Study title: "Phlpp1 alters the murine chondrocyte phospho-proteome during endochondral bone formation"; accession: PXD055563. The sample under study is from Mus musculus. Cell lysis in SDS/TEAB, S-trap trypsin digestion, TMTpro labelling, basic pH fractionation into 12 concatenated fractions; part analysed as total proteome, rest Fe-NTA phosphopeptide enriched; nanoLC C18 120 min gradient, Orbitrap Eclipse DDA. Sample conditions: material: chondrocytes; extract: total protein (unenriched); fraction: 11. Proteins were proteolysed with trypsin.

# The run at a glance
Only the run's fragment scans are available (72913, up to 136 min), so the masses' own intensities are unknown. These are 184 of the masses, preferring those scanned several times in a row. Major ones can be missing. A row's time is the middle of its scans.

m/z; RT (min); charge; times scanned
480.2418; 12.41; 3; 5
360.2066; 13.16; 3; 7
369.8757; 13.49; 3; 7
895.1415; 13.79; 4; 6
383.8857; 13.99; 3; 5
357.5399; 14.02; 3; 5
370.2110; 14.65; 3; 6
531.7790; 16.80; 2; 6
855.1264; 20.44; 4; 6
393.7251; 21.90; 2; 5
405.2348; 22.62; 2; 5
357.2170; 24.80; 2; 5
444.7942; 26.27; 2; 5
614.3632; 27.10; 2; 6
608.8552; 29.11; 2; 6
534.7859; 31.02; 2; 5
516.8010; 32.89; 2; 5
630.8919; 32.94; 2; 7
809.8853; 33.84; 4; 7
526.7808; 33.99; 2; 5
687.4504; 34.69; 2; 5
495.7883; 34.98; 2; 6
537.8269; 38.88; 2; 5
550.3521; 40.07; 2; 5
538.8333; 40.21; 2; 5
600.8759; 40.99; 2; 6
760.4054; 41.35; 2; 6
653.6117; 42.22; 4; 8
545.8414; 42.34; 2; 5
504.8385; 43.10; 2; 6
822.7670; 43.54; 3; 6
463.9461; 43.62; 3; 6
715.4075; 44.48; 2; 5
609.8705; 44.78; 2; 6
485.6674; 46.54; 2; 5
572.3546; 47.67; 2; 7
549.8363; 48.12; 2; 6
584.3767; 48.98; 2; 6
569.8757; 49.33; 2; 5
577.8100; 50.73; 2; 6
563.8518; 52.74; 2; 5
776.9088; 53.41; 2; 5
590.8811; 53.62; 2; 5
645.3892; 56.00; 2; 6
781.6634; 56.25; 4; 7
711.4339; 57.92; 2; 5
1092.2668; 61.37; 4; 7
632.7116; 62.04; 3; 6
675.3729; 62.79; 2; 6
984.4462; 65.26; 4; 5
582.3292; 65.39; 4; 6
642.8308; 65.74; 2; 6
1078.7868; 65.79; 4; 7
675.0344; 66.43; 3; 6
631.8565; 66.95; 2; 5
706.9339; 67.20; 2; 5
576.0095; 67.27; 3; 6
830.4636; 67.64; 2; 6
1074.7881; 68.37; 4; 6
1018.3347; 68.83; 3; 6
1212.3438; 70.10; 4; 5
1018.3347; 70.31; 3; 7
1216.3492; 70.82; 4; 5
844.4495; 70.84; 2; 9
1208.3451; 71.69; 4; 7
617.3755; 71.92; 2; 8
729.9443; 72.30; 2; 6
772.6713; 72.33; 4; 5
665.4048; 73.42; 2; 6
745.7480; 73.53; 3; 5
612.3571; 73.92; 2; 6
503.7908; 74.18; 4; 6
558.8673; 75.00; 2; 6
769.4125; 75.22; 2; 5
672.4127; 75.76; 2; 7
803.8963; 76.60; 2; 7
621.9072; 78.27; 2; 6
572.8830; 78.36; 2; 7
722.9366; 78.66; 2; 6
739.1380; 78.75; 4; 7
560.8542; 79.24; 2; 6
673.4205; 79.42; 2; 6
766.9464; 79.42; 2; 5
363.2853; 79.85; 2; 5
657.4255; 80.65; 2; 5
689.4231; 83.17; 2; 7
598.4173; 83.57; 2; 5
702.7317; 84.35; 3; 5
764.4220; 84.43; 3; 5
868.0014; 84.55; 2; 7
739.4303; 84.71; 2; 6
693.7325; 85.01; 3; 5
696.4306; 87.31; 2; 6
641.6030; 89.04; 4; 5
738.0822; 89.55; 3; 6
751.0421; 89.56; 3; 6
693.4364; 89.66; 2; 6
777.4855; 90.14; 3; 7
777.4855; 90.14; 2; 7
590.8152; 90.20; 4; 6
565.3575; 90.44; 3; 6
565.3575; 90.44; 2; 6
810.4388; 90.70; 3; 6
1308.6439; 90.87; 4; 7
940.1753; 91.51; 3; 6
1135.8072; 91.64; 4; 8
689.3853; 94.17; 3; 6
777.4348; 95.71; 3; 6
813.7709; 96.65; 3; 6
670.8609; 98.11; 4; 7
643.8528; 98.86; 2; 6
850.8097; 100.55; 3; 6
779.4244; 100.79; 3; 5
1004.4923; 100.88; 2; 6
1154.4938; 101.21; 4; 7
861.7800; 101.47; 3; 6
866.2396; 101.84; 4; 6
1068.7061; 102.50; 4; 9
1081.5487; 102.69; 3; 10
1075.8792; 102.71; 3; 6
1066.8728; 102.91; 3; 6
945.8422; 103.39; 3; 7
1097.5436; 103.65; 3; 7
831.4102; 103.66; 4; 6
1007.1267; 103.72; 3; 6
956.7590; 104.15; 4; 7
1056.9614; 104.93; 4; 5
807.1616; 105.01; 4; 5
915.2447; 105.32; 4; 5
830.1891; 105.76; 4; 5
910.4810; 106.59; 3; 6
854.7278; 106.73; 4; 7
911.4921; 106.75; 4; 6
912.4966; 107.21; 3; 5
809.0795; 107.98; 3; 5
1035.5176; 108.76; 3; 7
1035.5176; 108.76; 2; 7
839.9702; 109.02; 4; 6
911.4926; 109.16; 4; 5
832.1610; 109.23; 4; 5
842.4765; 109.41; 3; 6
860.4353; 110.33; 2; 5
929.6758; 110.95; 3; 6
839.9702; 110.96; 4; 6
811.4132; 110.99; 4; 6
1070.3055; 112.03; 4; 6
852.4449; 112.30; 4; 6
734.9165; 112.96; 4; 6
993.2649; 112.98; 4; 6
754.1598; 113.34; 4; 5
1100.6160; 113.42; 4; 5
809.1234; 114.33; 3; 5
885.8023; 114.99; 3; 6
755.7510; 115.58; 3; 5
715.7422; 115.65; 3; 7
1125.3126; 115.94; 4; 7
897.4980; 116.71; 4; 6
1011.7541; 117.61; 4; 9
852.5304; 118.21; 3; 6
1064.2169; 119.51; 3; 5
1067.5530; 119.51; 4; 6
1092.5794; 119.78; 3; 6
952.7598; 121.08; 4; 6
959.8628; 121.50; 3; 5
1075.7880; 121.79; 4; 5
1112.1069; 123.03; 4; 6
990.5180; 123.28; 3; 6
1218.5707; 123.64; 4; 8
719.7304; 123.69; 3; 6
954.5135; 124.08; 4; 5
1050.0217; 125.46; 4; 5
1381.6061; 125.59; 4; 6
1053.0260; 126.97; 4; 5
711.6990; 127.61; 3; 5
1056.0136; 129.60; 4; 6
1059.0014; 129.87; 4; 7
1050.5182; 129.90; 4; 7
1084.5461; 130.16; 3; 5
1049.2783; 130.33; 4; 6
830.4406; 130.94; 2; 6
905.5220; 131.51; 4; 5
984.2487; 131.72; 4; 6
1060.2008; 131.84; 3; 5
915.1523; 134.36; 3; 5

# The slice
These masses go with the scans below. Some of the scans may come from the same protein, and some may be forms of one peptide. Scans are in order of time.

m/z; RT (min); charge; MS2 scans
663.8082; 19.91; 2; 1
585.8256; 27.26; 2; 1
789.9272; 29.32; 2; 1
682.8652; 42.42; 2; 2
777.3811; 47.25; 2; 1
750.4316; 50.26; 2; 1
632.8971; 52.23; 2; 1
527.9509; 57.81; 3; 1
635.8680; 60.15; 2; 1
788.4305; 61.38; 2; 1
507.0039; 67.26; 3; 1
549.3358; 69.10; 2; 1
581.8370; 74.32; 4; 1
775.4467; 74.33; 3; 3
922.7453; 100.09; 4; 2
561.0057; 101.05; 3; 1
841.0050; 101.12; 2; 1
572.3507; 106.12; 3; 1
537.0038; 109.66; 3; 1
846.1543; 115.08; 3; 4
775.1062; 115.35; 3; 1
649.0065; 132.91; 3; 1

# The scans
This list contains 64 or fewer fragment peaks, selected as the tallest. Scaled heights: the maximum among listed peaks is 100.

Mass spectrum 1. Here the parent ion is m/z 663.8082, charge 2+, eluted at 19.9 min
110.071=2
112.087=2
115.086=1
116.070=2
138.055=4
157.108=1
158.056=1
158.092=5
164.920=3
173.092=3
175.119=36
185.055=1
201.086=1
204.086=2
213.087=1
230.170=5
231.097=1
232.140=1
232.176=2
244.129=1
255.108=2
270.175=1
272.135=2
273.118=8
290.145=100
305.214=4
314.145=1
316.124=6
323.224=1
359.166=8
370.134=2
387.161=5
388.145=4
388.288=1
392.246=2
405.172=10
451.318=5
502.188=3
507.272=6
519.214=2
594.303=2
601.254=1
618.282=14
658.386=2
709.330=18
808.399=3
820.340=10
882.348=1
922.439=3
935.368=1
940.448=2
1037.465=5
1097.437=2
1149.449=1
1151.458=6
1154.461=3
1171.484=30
Ranked matches:
* (tmtpro)-SDSDVNN(deam)DR | 99%
Protein: Ubiquitin carboxyl-terminal hydrolase 47 (Usp47, Q8BY87)
Labelled peaks: y1 at 175.12, y2 at 290.15, y3 at 405.17, y4 at 519.21, y5 at 618.28, y7 at 820.34, y8 at 935.37, b1 at 392.25, b2 at 507.27, b3 at 594.30, b4 at 709.33, b5 at 808.40, b6 at 922.44, b7 at 1037.47, y1-H2O at 157.11, y1-NH3 at 158.09, y2-H2O at 272.14, y2-NH3 at 273.12, y3-H2O at 387.16, y3-NH3 at 388.15, y4-NH3 at 502.19, y5-NH3 at 601.25, immonium R-NH3 at 112.09, intact tag at 305.21

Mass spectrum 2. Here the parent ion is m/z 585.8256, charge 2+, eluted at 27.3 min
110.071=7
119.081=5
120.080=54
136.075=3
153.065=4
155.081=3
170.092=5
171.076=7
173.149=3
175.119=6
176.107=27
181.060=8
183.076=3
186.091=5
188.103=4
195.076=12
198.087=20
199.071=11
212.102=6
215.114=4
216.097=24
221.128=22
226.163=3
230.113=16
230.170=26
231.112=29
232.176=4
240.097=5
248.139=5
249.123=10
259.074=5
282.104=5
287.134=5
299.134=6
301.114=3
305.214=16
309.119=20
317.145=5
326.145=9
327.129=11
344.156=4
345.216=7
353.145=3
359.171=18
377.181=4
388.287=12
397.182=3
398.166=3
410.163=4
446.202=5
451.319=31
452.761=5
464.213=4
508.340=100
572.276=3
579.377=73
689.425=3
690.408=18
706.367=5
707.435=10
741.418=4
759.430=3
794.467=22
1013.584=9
Ranked matches:
* FTQSQAGK(tmtpro) | 99%
Protein: Structural maintenance of chromosomes protein 2 (Smc2, Q8CG48)
Labelled peaks: y1 at 451.32, y2 at 508.34, y3 at 579.38, y4 at 707.44, y5 at 794.47, b2 at 249.12, b3 at 377.18, b4 at 464.21, y4-H2O at 689.43, y4-NH3 at 690.41, y6-H2O²⁺ at 452.76, b2-H2O at 231.11, b3-H2O at 359.17, b4-H2O at 446.20, a2 at 221.13, QS-CO internal at 188.10, QS-H2O internal at 198.09, TQ-H2O internal at 212.10, QS internal at 216.10, TQ internal at 230.11, SQA internal at 287.13, TQS-H2O internal at 299.13, TQS internal at 317.15, QSQ-H2O internal at 326.15, QSQ internal at 344.16, immonium F at 120.08, intact tag at 305.21

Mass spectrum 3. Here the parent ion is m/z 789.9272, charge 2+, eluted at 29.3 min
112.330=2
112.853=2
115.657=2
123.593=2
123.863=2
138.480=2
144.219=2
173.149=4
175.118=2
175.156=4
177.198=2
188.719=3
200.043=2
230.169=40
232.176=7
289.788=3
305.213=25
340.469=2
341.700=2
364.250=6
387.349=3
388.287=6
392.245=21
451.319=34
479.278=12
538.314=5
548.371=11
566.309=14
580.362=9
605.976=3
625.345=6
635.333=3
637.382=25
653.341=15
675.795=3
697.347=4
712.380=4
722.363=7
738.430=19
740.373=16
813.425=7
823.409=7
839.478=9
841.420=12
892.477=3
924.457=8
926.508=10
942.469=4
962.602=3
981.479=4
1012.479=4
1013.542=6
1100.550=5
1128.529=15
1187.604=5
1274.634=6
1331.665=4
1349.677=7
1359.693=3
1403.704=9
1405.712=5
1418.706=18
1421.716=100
Ranked matches:
* (tmtpro)-SSSSSTTGEK(tmtpro) | 99%
Protein: AT-rich interactive domain-containing protein 1B (Arid1b, E9Q4N7)
Labelled peaks: y1 at 451.32, y2 at 580.36, y3 at 637.38, y4 at 738.43, y5 at 839.48, y6 at 926.51, y7 at 1013.54, y9 at 1187.60, b1 at 392.25, b2 at 479.28, b3 at 566.31, b4 at 653.34, b5 at 740.37, b6 at 841.42, b7 at 942.47, b9 at 1128.53, b4-H2O at 635.33, b5-H2O at 722.36, b6-H2O at 823.41, b7-H2O at 924.46, b8-H2O at 981.48, a1 at 364.25, a3 at 538.31, a4 at 625.35, a5 at 712.38, a6 at 813.43, intact tag at 305.21

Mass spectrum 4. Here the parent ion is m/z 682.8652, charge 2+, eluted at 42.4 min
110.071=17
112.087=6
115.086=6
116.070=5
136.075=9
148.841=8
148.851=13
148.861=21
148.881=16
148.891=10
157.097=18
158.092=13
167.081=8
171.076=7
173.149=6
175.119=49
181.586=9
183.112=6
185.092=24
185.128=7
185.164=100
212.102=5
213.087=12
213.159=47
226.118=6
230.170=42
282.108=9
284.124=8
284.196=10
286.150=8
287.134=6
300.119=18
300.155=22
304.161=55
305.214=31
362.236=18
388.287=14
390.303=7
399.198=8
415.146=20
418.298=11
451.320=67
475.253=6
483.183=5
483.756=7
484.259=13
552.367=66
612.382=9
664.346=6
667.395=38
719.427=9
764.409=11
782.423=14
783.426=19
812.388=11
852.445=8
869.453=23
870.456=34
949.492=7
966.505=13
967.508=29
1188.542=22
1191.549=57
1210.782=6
Ranked matches: none found

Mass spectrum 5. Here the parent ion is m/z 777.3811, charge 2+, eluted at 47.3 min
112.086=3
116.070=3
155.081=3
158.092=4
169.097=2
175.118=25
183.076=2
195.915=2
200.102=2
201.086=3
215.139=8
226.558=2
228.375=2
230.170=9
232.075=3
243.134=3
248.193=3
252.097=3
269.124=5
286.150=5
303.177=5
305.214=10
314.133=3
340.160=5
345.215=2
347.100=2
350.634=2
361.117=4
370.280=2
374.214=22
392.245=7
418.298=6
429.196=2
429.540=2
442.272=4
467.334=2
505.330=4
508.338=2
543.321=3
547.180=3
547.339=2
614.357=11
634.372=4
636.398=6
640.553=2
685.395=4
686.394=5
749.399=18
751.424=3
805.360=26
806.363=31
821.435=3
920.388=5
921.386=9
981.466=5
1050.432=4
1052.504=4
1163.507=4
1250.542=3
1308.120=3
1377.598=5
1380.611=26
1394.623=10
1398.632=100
Ranked matches:
* (tmtpro)-SLEDAC(cam)AEAQR | 99%
Protein: Structural maintenance of chromosomes protein 2 (Smc2, Q8CG48)
Labelled peaks: y1 at 175.12, y2 at 303.18, y3 at 374.21, y7 at 805.36, y8 at 920.39, b1 at 392.25, b2 at 505.33, b3 at 634.37, b4 at 749.40, y1-NH3 at 158.09, y2-NH3 at 286.15, DAC(cam) internal at 347.10, C(cam)AE internal at 361.12, LEDA internal at 429.20, immonium R-NH3 at 112.09, intact tag at 305.21

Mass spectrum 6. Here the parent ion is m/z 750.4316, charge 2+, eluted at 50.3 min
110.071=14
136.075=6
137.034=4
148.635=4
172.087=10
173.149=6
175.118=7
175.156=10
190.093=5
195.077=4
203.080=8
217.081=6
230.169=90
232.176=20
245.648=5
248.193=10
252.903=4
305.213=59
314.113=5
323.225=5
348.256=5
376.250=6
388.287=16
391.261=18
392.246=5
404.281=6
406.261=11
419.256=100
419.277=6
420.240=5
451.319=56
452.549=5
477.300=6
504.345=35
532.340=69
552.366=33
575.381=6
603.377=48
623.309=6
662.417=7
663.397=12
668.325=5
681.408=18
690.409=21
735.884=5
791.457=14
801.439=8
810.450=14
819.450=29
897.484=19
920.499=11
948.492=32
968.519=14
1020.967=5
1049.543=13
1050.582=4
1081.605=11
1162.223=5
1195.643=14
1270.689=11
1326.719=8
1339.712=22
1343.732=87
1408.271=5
Ranked matches:
* (tmtpro)-NLASEETK(tmtpro) | 99%
Protein: Structural maintenance of chromosomes protein 2 (Smc2, Q8CG48)
Labelled peaks: y1 at 451.32, y2 at 552.37, y3 at 681.41, y4 at 810.45, y5 at 897.48, y6 at 968.52, y7 at 1081.61, b1 at 419.26, b2 at 532.34, b3 at 603.38, b4 at 690.41, b5 at 819.45, b6 at 948.49, b7 at 1049.54, y3-H2O at 663.40, b5-H2O at 801.44, a1 at 391.26, a2 at 504.35, a3 at 575.38, a4 at 662.42, a5 at 791.46, a6 at 920.50, SE internal at 217.08, intact tag at 305.21

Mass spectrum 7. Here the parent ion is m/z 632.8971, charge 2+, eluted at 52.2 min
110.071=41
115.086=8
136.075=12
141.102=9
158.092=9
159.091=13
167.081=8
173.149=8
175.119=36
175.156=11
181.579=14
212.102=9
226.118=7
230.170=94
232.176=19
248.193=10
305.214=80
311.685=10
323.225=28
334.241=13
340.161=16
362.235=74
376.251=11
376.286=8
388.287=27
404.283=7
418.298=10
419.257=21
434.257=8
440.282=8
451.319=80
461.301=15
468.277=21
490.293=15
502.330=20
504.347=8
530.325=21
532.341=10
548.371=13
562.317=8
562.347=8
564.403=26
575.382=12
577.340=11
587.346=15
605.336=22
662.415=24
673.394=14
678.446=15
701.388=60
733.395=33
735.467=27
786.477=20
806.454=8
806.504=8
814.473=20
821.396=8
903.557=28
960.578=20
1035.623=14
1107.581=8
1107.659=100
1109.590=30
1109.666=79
Ranked matches:
* (tmtpro)-GPAGNLK(tmtpro) | 99%
Protein: Ubiquitin carboxyl-terminal hydrolase 47 (Usp47, Q8BY87)
Labelled peaks: y1 at 451.32, y2 at 564.40, y3 at 678.45, y4 at 735.47, y5 at 806.50, y6 at 903.56, b1 at 362.24, b3 at 530.33, b4 at 587.35, b5 at 701.39, b6 at 814.47, a1 at 334.24, a3 at 502.33, a5 at 673.39, a6 at 786.48, PAG internal at 226.12, PAGN internal at 340.16, intact tag at 305.21

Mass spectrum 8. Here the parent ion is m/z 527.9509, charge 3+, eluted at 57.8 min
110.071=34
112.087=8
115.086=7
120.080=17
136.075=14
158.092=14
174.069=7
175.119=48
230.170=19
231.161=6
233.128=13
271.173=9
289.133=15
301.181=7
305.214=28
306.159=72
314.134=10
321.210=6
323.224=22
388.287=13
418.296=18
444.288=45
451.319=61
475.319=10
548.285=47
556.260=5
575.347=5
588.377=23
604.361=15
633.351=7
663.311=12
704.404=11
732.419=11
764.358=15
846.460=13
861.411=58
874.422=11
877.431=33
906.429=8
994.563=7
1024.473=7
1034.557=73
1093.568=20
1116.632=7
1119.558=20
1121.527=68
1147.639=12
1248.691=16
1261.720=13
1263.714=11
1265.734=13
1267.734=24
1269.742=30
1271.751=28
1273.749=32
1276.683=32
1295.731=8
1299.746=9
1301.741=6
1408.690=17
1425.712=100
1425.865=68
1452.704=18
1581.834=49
Ranked matches:
* (tmtpro)-RPYPTDLEMR | 99%
Protein: Mediator of RNA polymerase II transcription subunit 4 (Med4, Q9CQA5)
Labelled peaks: y1 at 175.12, y2 at 306.16, y4 at 548.29, y5 at 663.31, y6 at 764.36, y7 at 861.41, y8 at 1024.47, y9 at 1121.53, b1²⁺ at 231.16, b6 at 1034.56, b7 at 1147.64, b8 at 1276.68, y1-NH3 at 158.09, y2-NH3 at 289.13, b2-NH3²⁺ at 271.17, b3-NH3 at 704.40, a8 at 1248.69, p at 1581.83, PTD internal at 314.13, PTDLE internal at 556.26, immonium R-NH3 at 112.09, immonium Y at 136.08, intact tag at 305.21

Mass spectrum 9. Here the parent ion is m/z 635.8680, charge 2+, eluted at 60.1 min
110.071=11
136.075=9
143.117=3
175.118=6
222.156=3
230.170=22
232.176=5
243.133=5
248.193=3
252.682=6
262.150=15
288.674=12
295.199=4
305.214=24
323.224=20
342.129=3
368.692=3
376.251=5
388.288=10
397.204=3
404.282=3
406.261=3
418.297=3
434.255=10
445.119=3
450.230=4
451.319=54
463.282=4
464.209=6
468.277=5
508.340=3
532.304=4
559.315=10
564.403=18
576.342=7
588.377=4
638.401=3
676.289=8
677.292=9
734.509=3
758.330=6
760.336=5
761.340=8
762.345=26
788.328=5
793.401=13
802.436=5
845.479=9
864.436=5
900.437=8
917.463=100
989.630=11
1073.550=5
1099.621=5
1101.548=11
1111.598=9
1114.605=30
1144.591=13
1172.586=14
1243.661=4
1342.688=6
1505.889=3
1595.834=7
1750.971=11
Ranked matches: unidentified

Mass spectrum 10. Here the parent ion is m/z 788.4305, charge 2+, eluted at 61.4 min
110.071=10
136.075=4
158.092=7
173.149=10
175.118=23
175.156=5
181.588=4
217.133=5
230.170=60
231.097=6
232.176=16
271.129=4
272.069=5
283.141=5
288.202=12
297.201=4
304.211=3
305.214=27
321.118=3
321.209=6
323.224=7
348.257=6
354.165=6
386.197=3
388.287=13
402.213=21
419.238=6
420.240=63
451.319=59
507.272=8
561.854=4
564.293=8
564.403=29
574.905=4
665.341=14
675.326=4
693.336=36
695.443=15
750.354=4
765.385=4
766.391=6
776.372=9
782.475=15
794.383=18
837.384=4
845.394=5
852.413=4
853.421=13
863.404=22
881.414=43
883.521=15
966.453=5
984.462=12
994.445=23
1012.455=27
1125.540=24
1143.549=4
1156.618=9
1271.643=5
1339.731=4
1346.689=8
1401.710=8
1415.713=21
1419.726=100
Ranked matches:
* (tmtpro)-DSGETSMLK(tmtpro) | 99%
Protein: STEAP1 protein (Steap1, Q9CWR7)
Labelled peaks: y1 at 451.32, y2 at 564.40, y3 at 695.44, y4 at 782.48, y5 at 883.52, y8 at 1156.62, b1 at 420.24, b2 at 507.27, b3 at 564.29, b4 at 693.34, b5 at 794.38, b6 at 881.41, b7 at 1012.46, b8 at 1125.54, b4-H2O at 675.33, b5-H2O at 776.37, b6-H2O at 863.40, b7-H2O at 994.45, a4 at 665.34, a5 at 766.39, a6 at 853.42, a7 at 984.46, ET internal at 231.10, intact tag at 305.21

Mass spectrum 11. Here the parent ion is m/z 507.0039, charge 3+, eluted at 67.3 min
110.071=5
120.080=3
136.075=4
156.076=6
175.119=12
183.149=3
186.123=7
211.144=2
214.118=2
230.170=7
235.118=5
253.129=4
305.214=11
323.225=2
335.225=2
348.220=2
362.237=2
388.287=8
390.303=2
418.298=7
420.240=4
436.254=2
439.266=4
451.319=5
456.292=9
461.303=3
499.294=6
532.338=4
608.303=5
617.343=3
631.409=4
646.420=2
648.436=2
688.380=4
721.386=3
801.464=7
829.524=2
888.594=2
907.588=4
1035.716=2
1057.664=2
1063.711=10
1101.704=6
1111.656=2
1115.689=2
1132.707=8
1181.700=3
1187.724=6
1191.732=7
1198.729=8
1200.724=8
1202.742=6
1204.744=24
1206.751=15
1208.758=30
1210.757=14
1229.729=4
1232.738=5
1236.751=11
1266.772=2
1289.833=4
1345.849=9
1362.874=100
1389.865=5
Ranked matches:
* (tmtpro)-LNVK(tmtpro)PLAR | 90%
Protein: Acetyl-CoA acetyltransferase, mitochondrial (Acat1, Q8QZT1)
Labelled peaks: y1 at 175.12, y4 at 456.29, y5 at 888.59, y7 at 1101.70, b1 at 418.30, b2 at 532.34, b3 at 631.41, b4 at 1063.71, y4-NH3 at 439.27, a1 at 390.30, a4 at 1035.72, intact tag at 305.21

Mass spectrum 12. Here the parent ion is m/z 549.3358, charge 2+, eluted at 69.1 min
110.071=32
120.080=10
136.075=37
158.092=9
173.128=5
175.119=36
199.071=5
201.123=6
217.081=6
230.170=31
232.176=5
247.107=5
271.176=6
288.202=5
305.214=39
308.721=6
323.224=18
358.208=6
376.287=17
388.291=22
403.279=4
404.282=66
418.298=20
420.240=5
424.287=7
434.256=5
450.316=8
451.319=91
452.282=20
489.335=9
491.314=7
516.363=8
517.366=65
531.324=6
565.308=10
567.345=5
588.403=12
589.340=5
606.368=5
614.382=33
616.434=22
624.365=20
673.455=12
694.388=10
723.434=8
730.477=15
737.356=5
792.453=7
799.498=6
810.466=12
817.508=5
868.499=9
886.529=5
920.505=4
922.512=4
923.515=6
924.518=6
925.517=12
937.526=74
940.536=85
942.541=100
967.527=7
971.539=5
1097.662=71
Ranked matches:
* (tmtpro)-VYGVSLR | 99%
Protein: SH3 domain-binding protein 1 (Sh3bp1, P55194)
Labelled peaks: y1 at 175.12, y2 at 288.20, y5 at 531.32, y6 at 694.39, b1 at 404.28, b2 at 567.35, b3 at 624.37, b4 at 723.43, b5 at 810.47, y1-NH3 at 158.09, y2-NH3 at 271.18, y3-NH3 at 358.21, b5-H2O at 792.45, a1 at 376.29, p at 1097.66, immonium Y at 136.08, intact tag at 305.21

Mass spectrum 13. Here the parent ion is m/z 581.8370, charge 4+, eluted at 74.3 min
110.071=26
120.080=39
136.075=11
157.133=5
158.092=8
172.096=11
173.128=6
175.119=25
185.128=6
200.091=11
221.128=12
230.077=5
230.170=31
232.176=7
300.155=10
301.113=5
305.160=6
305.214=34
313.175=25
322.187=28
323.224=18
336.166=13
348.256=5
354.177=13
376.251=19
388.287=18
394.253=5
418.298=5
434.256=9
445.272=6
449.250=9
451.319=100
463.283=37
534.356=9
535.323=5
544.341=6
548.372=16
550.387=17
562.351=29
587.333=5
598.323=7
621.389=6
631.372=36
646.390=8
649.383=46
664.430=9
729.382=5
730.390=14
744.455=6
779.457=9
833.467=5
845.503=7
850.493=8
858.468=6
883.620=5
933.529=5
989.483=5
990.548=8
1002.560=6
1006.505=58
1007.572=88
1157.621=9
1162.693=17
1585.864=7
Ranked matches:
* (tmtpro)-ASVSITFDNSDK(tmtpro)K(tmtpro) | 99%
Protein: Structural maintenance of chromosomes protein 2 (Smc2, Q8CG48)
Labelled peaks: y1 at 451.32, y2 at 883.62, b1 at 376.25, b2 at 463.28, b3 at 562.35, b4 at 649.38, b2-H2O at 445.27, b3-H2O at 544.34, b4-H2O at 631.37, b5-H2O at 744.46, b6-H2O at 845.50, a1 at 348.26, a3 at 534.36, a4 at 621.39, immonium F at 120.08, intact tag at 305.21

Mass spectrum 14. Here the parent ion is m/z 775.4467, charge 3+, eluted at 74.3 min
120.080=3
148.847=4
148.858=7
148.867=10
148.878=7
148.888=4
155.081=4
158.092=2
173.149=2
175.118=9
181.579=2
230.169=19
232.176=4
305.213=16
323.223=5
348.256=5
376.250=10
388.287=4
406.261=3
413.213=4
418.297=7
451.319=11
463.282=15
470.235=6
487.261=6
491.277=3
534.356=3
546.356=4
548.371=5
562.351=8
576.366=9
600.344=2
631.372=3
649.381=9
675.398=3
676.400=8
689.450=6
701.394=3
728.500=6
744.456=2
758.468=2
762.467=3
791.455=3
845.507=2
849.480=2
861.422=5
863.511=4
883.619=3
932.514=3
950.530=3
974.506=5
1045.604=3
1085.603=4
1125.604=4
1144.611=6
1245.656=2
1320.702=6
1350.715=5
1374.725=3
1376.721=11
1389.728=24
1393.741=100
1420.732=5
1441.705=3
The same neutral mass as scan 13, at another charge and at about the same time. Recurring here: scan 13's b1, b2, b3, b4, y1 and y2.
Ranked matches:
* (tmtpro)-ASVSITFDNSDK(tmtpro)K(tmtpro) | 99%
Protein: Structural maintenance of chromosomes protein 2 (Smc2, Q8CG48)
Labelled peaks: y1 at 451.32, y2 at 883.62, b1 at 376.25, b2 at 463.28, b3 at 562.35, b4 at 649.38, b5 at 762.47, b6 at 863.51, b8 at 1125.60, b11 at 1441.71, b4-H2O at 631.37, b5-H2O at 744.46, b6-H2O at 845.51, a1 at 348.26, a3 at 534.36, immonium F at 120.08, intact tag at 305.21

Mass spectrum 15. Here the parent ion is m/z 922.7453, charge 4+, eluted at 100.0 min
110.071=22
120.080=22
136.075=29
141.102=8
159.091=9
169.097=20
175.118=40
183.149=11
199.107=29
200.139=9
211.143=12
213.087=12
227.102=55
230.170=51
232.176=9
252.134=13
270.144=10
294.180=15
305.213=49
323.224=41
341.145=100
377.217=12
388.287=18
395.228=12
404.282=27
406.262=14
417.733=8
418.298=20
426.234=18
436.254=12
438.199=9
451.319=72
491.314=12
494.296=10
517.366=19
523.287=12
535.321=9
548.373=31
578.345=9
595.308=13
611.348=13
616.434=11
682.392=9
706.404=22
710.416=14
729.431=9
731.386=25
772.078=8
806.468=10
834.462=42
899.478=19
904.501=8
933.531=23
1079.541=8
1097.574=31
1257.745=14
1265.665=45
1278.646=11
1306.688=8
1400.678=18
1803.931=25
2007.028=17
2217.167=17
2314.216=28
Ranked matches:
* (tmtpro)-VSSQQVSEELPPVTVPAPATTPAPTPAPASMAVR | 90%
Protein: SH3 domain-binding protein 1 (Sh3bp1, P55194)
Labelled peaks: y1 at 175.12, y7 at 731.39, y9 at 899.48, y11 at 1097.57, y13 at 1265.67, y19 at 1803.93, b1 at 404.28, b2 at 491.31, b3 at 578.35, b4 at 706.40, b5 at 834.46, b6 at 933.53, b9 at 1278.65, a5 at 806.47, PAT-H2O internal at 252.13, PAT internal at 270.14, PPV internal at 294.18, PPVT internal at 395.23, PPVTV internal at 494.30, intact tag at 305.21

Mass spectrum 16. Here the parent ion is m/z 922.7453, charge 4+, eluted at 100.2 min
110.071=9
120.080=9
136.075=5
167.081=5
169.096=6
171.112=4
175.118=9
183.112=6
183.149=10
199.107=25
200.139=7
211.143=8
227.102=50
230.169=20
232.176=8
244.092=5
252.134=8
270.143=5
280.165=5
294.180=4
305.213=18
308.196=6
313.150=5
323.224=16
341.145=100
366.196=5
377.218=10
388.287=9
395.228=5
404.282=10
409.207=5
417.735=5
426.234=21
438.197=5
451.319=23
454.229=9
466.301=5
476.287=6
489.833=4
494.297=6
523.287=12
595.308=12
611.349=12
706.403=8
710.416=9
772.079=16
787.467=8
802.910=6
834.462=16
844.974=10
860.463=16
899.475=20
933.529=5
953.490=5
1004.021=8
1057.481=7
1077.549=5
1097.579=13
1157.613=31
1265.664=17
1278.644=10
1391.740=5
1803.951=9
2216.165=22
The same precursor as scan 15 and at about the same time. Shared peaks include that scan's b5, b6, b9, y1, y9, y11, y13 and y19.
Ranked matches:
* (tmtpro)-VSSQQVSEELPPVTVPAPATTPAPTPAPASMAVR | 90%
Protein: SH3 domain-binding protein 1 (Sh3bp1, P55194)
Labelled peaks: y1 at 175.12, y7²⁺ at 366.20, y9 at 899.48, y11 at 1097.58, y13 at 1265.66, y19 at 1803.95, b1 at 404.28, b4 at 706.40, b5 at 834.46, b6 at 933.53, b9 at 1278.64, b10 at 1391.74, intact tag at 305.21

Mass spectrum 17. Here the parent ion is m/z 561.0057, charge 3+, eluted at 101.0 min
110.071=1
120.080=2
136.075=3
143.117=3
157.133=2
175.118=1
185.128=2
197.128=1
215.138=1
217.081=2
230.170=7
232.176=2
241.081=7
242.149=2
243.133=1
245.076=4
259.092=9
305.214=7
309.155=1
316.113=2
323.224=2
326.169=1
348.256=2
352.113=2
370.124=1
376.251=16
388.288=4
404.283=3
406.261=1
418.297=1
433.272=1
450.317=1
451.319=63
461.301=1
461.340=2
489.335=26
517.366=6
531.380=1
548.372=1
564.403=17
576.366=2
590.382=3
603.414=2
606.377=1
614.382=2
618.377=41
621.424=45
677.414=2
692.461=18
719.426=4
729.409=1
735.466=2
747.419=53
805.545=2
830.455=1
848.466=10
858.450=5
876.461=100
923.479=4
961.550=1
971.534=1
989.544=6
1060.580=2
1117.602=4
Ranked matches:
* (tmtpro)-ALEEELAGLK(tmtpro) | 99%
Protein: Structural maintenance of chromosomes protein 2 (Smc2, Q8CG48)
Labelled peaks: y1 at 451.32, y2 at 564.40, y3 at 621.42, y4 at 692.46, y5 at 805.55, b1 at 376.25, b2 at 489.34, b3 at 618.38, b4 at 747.42, b5 at 876.46, b6 at 989.54, b7 at 1060.58, b8 at 1117.60, y3-H2O at 603.41, b4-H2O at 729.41, b5-H2O at 858.45, b6-H2O at 971.53, a1 at 348.26, a2 at 461.34, a3 at 590.38, a4 at 719.43, a5 at 848.47, a6 at 961.55, LA-CO internal at 157.13, LA internal at 185.13, LE-CO internal at 215.14, EE-H2O internal at 241.08, LAG internal at 242.15, LE internal at 243.13, EE internal at 259.09, intact tag at 305.21

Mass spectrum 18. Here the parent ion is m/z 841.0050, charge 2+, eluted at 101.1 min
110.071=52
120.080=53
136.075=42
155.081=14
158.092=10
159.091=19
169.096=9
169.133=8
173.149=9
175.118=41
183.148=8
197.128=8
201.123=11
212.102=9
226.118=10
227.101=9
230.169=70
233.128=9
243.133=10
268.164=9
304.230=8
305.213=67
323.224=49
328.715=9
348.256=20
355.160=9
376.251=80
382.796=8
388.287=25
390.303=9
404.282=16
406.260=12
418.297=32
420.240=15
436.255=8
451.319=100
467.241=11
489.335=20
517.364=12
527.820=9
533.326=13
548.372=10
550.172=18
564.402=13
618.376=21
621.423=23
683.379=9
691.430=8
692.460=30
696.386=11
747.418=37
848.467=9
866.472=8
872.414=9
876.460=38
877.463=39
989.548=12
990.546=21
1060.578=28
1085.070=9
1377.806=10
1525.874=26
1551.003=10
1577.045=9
Same neutral mass as scan 17, at another charge and at about the same time. The peaks in common include that scan's b4, b5, b6, b7, y1, y2, y3 and y4.
Ranked matches:
* (tmtpro)-ALEEELAGLK(tmtpro) | 99%
Protein: Structural maintenance of chromosomes protein 2 (Smc2, Q8CG48)
Labelled peaks: y1 at 451.32, y2 at 564.40, y3 at 621.42, y4 at 692.46, b1 at 376.25, b2 at 489.34, b3 at 618.38, b4 at 747.42, b5 at 876.46, b6 at 989.55, b7 at 1060.58, a1 at 348.26, a5 at 848.47, intact tag at 305.21, b5 M+1 at 877.46

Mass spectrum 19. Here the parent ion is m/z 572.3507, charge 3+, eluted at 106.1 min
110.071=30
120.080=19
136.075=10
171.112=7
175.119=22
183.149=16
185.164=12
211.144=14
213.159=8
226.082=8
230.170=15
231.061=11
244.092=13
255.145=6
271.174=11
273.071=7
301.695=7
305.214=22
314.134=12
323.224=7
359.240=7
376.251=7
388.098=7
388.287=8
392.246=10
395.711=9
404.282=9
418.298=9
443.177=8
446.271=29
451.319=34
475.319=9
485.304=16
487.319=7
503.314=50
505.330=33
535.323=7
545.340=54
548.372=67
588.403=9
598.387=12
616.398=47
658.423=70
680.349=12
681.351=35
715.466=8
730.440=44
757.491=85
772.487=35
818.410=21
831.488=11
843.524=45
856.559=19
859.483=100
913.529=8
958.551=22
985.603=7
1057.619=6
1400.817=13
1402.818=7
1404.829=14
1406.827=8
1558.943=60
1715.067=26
Ranked matches:
* (tmtpro)-PTLNEVVIVSAIR | 99%
Protein: Acetyl-CoA acetyltransferase, mitochondrial (Acat1, Q8QZT1)
Labelled peaks: y1 at 175.12, y3 at 359.24, y4 at 446.27, y5 at 545.34, y6 at 658.42, y7 at 757.49, y8 at 856.56, y9 at 985.60, b2 at 503.31, b3 at 616.40, b4 at 730.44, b5 at 859.48, b6 at 958.55, b7 at 1057.62, y2-NH3 at 271.17, b2-H2O at 485.30, b3-H2O at 598.39, a2 at 475.32, a3 at 588.40, a5 at 831.49, VI-CO internal at 185.16, VI internal at 213.16, NE-H2O internal at 226.08, NE internal at 244.09, intact tag at 305.21

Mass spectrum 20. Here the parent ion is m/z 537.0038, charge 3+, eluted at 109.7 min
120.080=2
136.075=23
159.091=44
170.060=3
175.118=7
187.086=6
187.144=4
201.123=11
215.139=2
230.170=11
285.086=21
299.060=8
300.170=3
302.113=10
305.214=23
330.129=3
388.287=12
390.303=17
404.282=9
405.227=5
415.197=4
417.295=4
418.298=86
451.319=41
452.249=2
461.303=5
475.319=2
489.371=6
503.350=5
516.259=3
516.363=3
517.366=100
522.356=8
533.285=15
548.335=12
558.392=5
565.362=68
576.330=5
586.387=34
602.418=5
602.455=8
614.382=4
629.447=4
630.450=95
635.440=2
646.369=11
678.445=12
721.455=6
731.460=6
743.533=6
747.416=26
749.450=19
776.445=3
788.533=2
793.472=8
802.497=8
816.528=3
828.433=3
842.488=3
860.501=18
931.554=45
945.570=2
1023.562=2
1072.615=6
Ranked matches:
* (tmtpro)-LVLWDINK(tmtpro) | 99%
Protein: Estradiol 17-beta-dehydrogenase 11 (Hsd17b11, Q9EQ06) (or a close relative)
Labelled peaks: y1 at 451.32, y2 at 565.36, y3 at 678.45, y4 at 793.47, b1 at 418.30, b2 at 517.37, b3 at 630.45, b4 at 816.53, b5 at 931.55, y2-NH3 at 548.34, y4-NH3 at 776.45, a1 at 390.30, a2 at 489.37, a3 at 602.46, a4 at 788.53, LW internal at 300.17, WD internal at 302.11, LWD internal at 415.20, immonium W at 159.09, intact tag at 305.21

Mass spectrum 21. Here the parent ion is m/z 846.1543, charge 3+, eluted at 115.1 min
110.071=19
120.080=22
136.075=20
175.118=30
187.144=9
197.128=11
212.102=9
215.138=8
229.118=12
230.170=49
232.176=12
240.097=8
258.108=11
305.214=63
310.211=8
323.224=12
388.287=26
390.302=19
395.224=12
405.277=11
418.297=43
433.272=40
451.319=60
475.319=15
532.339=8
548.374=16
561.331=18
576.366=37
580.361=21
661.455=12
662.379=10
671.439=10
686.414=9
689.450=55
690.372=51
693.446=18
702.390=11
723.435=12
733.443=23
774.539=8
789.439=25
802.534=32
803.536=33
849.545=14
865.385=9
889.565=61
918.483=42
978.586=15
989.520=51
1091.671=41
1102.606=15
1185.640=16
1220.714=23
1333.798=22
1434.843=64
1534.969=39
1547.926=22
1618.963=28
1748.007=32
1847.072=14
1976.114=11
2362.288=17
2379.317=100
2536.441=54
Ranked matches:
* (tmtpro)-QQEVEAITLELEELK(tmtpro)R | 99%
Protein: Structural maintenance of chromosomes protein 2 (Smc2, Q8CG48)
Labelled peaks: y1 at 175.12, y4 at 849.55, y5 at 978.59, y6 at 1091.67, y7 at 1220.71, y8 at 1333.80, y9 at 1434.84, y10 at 1547.93, y11 at 1618.96, y12 at 1748.01, y13 at 1847.07, y14 at 1976.11, b1 at 433.27, b2 at 561.33, b3 at 690.37, b4 at 789.44, b5 at 918.48, b6 at 989.52, b7 at 1102.61, b8-H2O at 1185.64, a1 at 405.28, a3 at 662.38, p at 2536.44, intact tag at 305.21

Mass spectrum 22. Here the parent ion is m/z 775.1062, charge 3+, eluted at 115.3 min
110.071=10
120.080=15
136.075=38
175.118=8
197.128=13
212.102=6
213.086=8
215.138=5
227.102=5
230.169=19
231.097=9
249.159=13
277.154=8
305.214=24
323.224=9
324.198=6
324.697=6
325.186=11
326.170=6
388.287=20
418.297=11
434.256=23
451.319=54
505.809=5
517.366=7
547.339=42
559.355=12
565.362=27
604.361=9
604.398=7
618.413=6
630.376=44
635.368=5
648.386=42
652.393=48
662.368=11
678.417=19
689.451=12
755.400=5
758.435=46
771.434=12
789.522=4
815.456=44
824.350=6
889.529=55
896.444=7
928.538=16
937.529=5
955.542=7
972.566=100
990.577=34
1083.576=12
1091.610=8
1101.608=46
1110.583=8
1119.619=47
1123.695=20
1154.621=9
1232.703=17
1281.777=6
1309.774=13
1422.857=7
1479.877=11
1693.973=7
Ranked matches:
* (tmtpro)-ELTQLTELYLYSNK(tmtpro) | 99%
Protein: Leucine-rich repeat protein SHOC-2 (Shoc2, O88520)
Labelled peaks: y1 at 451.32, y2 at 565.36, y3 at 652.39, y4 at 815.46, y5 at 928.54, y6 at 1091.61, b1 at 434.26, b2 at 547.34, b3 at 648.39, b5 at 889.53, b6 at 990.58, b7 at 1119.62, b8 at 1232.70, y3-NH3 at 635.37, b3-H2O at 630.38, b4-H2O at 758.44, b6-H2O at 972.57, b7-H2O at 1101.61, LT-H2O internal at 197.13, TE-H2O internal at 213.09, LT internal at 215.14, TE internal at 231.10, LY-CO internal at 249.16, LY internal at 277.15, immonium Y at 136.08, intact tag at 305.21

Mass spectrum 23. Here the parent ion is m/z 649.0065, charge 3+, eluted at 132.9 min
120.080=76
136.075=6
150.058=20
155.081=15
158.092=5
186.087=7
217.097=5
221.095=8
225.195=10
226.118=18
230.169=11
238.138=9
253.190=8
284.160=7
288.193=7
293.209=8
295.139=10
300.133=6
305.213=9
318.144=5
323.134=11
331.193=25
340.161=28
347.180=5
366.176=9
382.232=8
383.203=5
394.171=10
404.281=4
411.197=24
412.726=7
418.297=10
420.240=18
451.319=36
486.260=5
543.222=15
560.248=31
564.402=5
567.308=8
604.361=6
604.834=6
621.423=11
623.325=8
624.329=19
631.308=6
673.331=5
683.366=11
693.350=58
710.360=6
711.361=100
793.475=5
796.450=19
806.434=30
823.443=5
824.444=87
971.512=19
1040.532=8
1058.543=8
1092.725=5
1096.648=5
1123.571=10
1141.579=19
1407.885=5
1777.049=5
Ranked matches:
* (tmtpro)-DFGSIFSTLLPGANAM | 99%
Protein: Structural maintenance of chromosomes protein 2 (Smc2, Q8CG48)
Labelled peaks: y1 at 150.06, y2 at 221.10, y6 at 560.25, y7 at 673.33, b1 at 420.24, b2 at 567.31, b3 at 624.33, b4 at 711.36, b5 at 824.44, b6 at 971.51, b7 at 1058.54, y6-NH3 at 543.22, b4-H2O at 693.35, b5-H2O at 806.43, b7-H2O at 1040.53, b8-H2O at 1141.58, a4 at 683.37, a5 at 796.45, PG internal at 155.08, AN-CO internal at 158.09, AN internal at 186.09, PGA internal at 226.12, PGAN internal at 340.16, PGANA internal at 411.20, immonium F at 120.08, intact tag at 305.21

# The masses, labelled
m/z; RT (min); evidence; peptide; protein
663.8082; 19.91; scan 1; (tmtpro)-SDSDVNN(deam)DR; Usp47
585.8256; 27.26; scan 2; FTQSQAGK(tmtpro); Smc2
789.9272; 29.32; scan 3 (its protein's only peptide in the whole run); (tmtpro)-SSSSSTTGEK(tmtpro); Arid1b (rests on one peptide)
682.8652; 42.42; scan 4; unknown; -
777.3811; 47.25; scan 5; (tmtpro)-SLEDAC(cam)AEAQR; Smc2
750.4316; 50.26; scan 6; (tmtpro)-NLASEETK(tmtpro); Smc2
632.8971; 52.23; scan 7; (tmtpro)-GPAGNLK(tmtpro); Usp47
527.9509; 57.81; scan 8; (tmtpro)-RPYPTDLEMR; Med4
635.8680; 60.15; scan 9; unknown; -
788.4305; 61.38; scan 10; (tmtpro)-DSGETSMLK(tmtpro); Steap1
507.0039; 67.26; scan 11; (tmtpro)-LNVK(tmtpro)PLAR; Acat1
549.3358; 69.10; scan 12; (tmtpro)-VYGVSLR; Sh3bp1
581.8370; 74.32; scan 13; (tmtpro)-ASVSITFDNSDK(tmtpro)K(tmtpro); Smc2
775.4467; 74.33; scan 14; (tmtpro)-ASVSITFDNSDK(tmtpro)K(tmtpro); Smc2
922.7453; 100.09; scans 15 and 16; (tmtpro)-VSSQQVSEELPPVTVPAPATTPAPTPAPASMAVR; Sh3bp1
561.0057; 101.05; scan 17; (tmtpro)-ALEEELAGLK(tmtpro); Smc2
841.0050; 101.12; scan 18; (tmtpro)-ALEEELAGLK(tmtpro); Smc2
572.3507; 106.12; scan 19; (tmtpro)-PTLNEVVIVSAIR; Acat1
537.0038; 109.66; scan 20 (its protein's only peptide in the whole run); (tmtpro)-LVLWDINK(tmtpro); Hsd17b11 (or a close relative) (rests on one peptide)
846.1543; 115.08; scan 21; (tmtpro)-QQEVEAITLELEELK(tmtpro)R; Smc2
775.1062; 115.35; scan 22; (tmtpro)-ELTQLTELYLYSNK(tmtpro); Shoc2
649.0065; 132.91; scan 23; (tmtpro)-DFGSIFSTLLPGANAM; Smc2

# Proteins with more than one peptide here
- Scans 1 and 7: 2 peptides of Ubiquitin carboxyl-terminal hydrolase 47 (Usp47, Q8BY87). These scans cover residues 861-867 and 945-953 of its 1376 residues.
- Scans 2, 5, 6, 13, 14, 17, 18, 21 and 23: 7 peptides of Structural maintenance of chromosomes protein 2 (Smc2, Q8CG48). These scans cover residues 77-89, 298-308, 323-330, 697-706, 816-831, 1040-1055 and 1171-1178 of its 1191 residues.
- Scans 11 and 19: 2 peptides of Acetyl-CoA acetyltransferase, mitochondrial (Acat1, Q8QZT1). These scans cover residues 34-46 and 301-308 of its 424 residues.
- Scans 12, 15 and 16: 2 peptides of SH3 domain-binding protein 1 (Sh3bp1, P55194). These scans cover residues 273-279 and 490-523 of its 680 residues.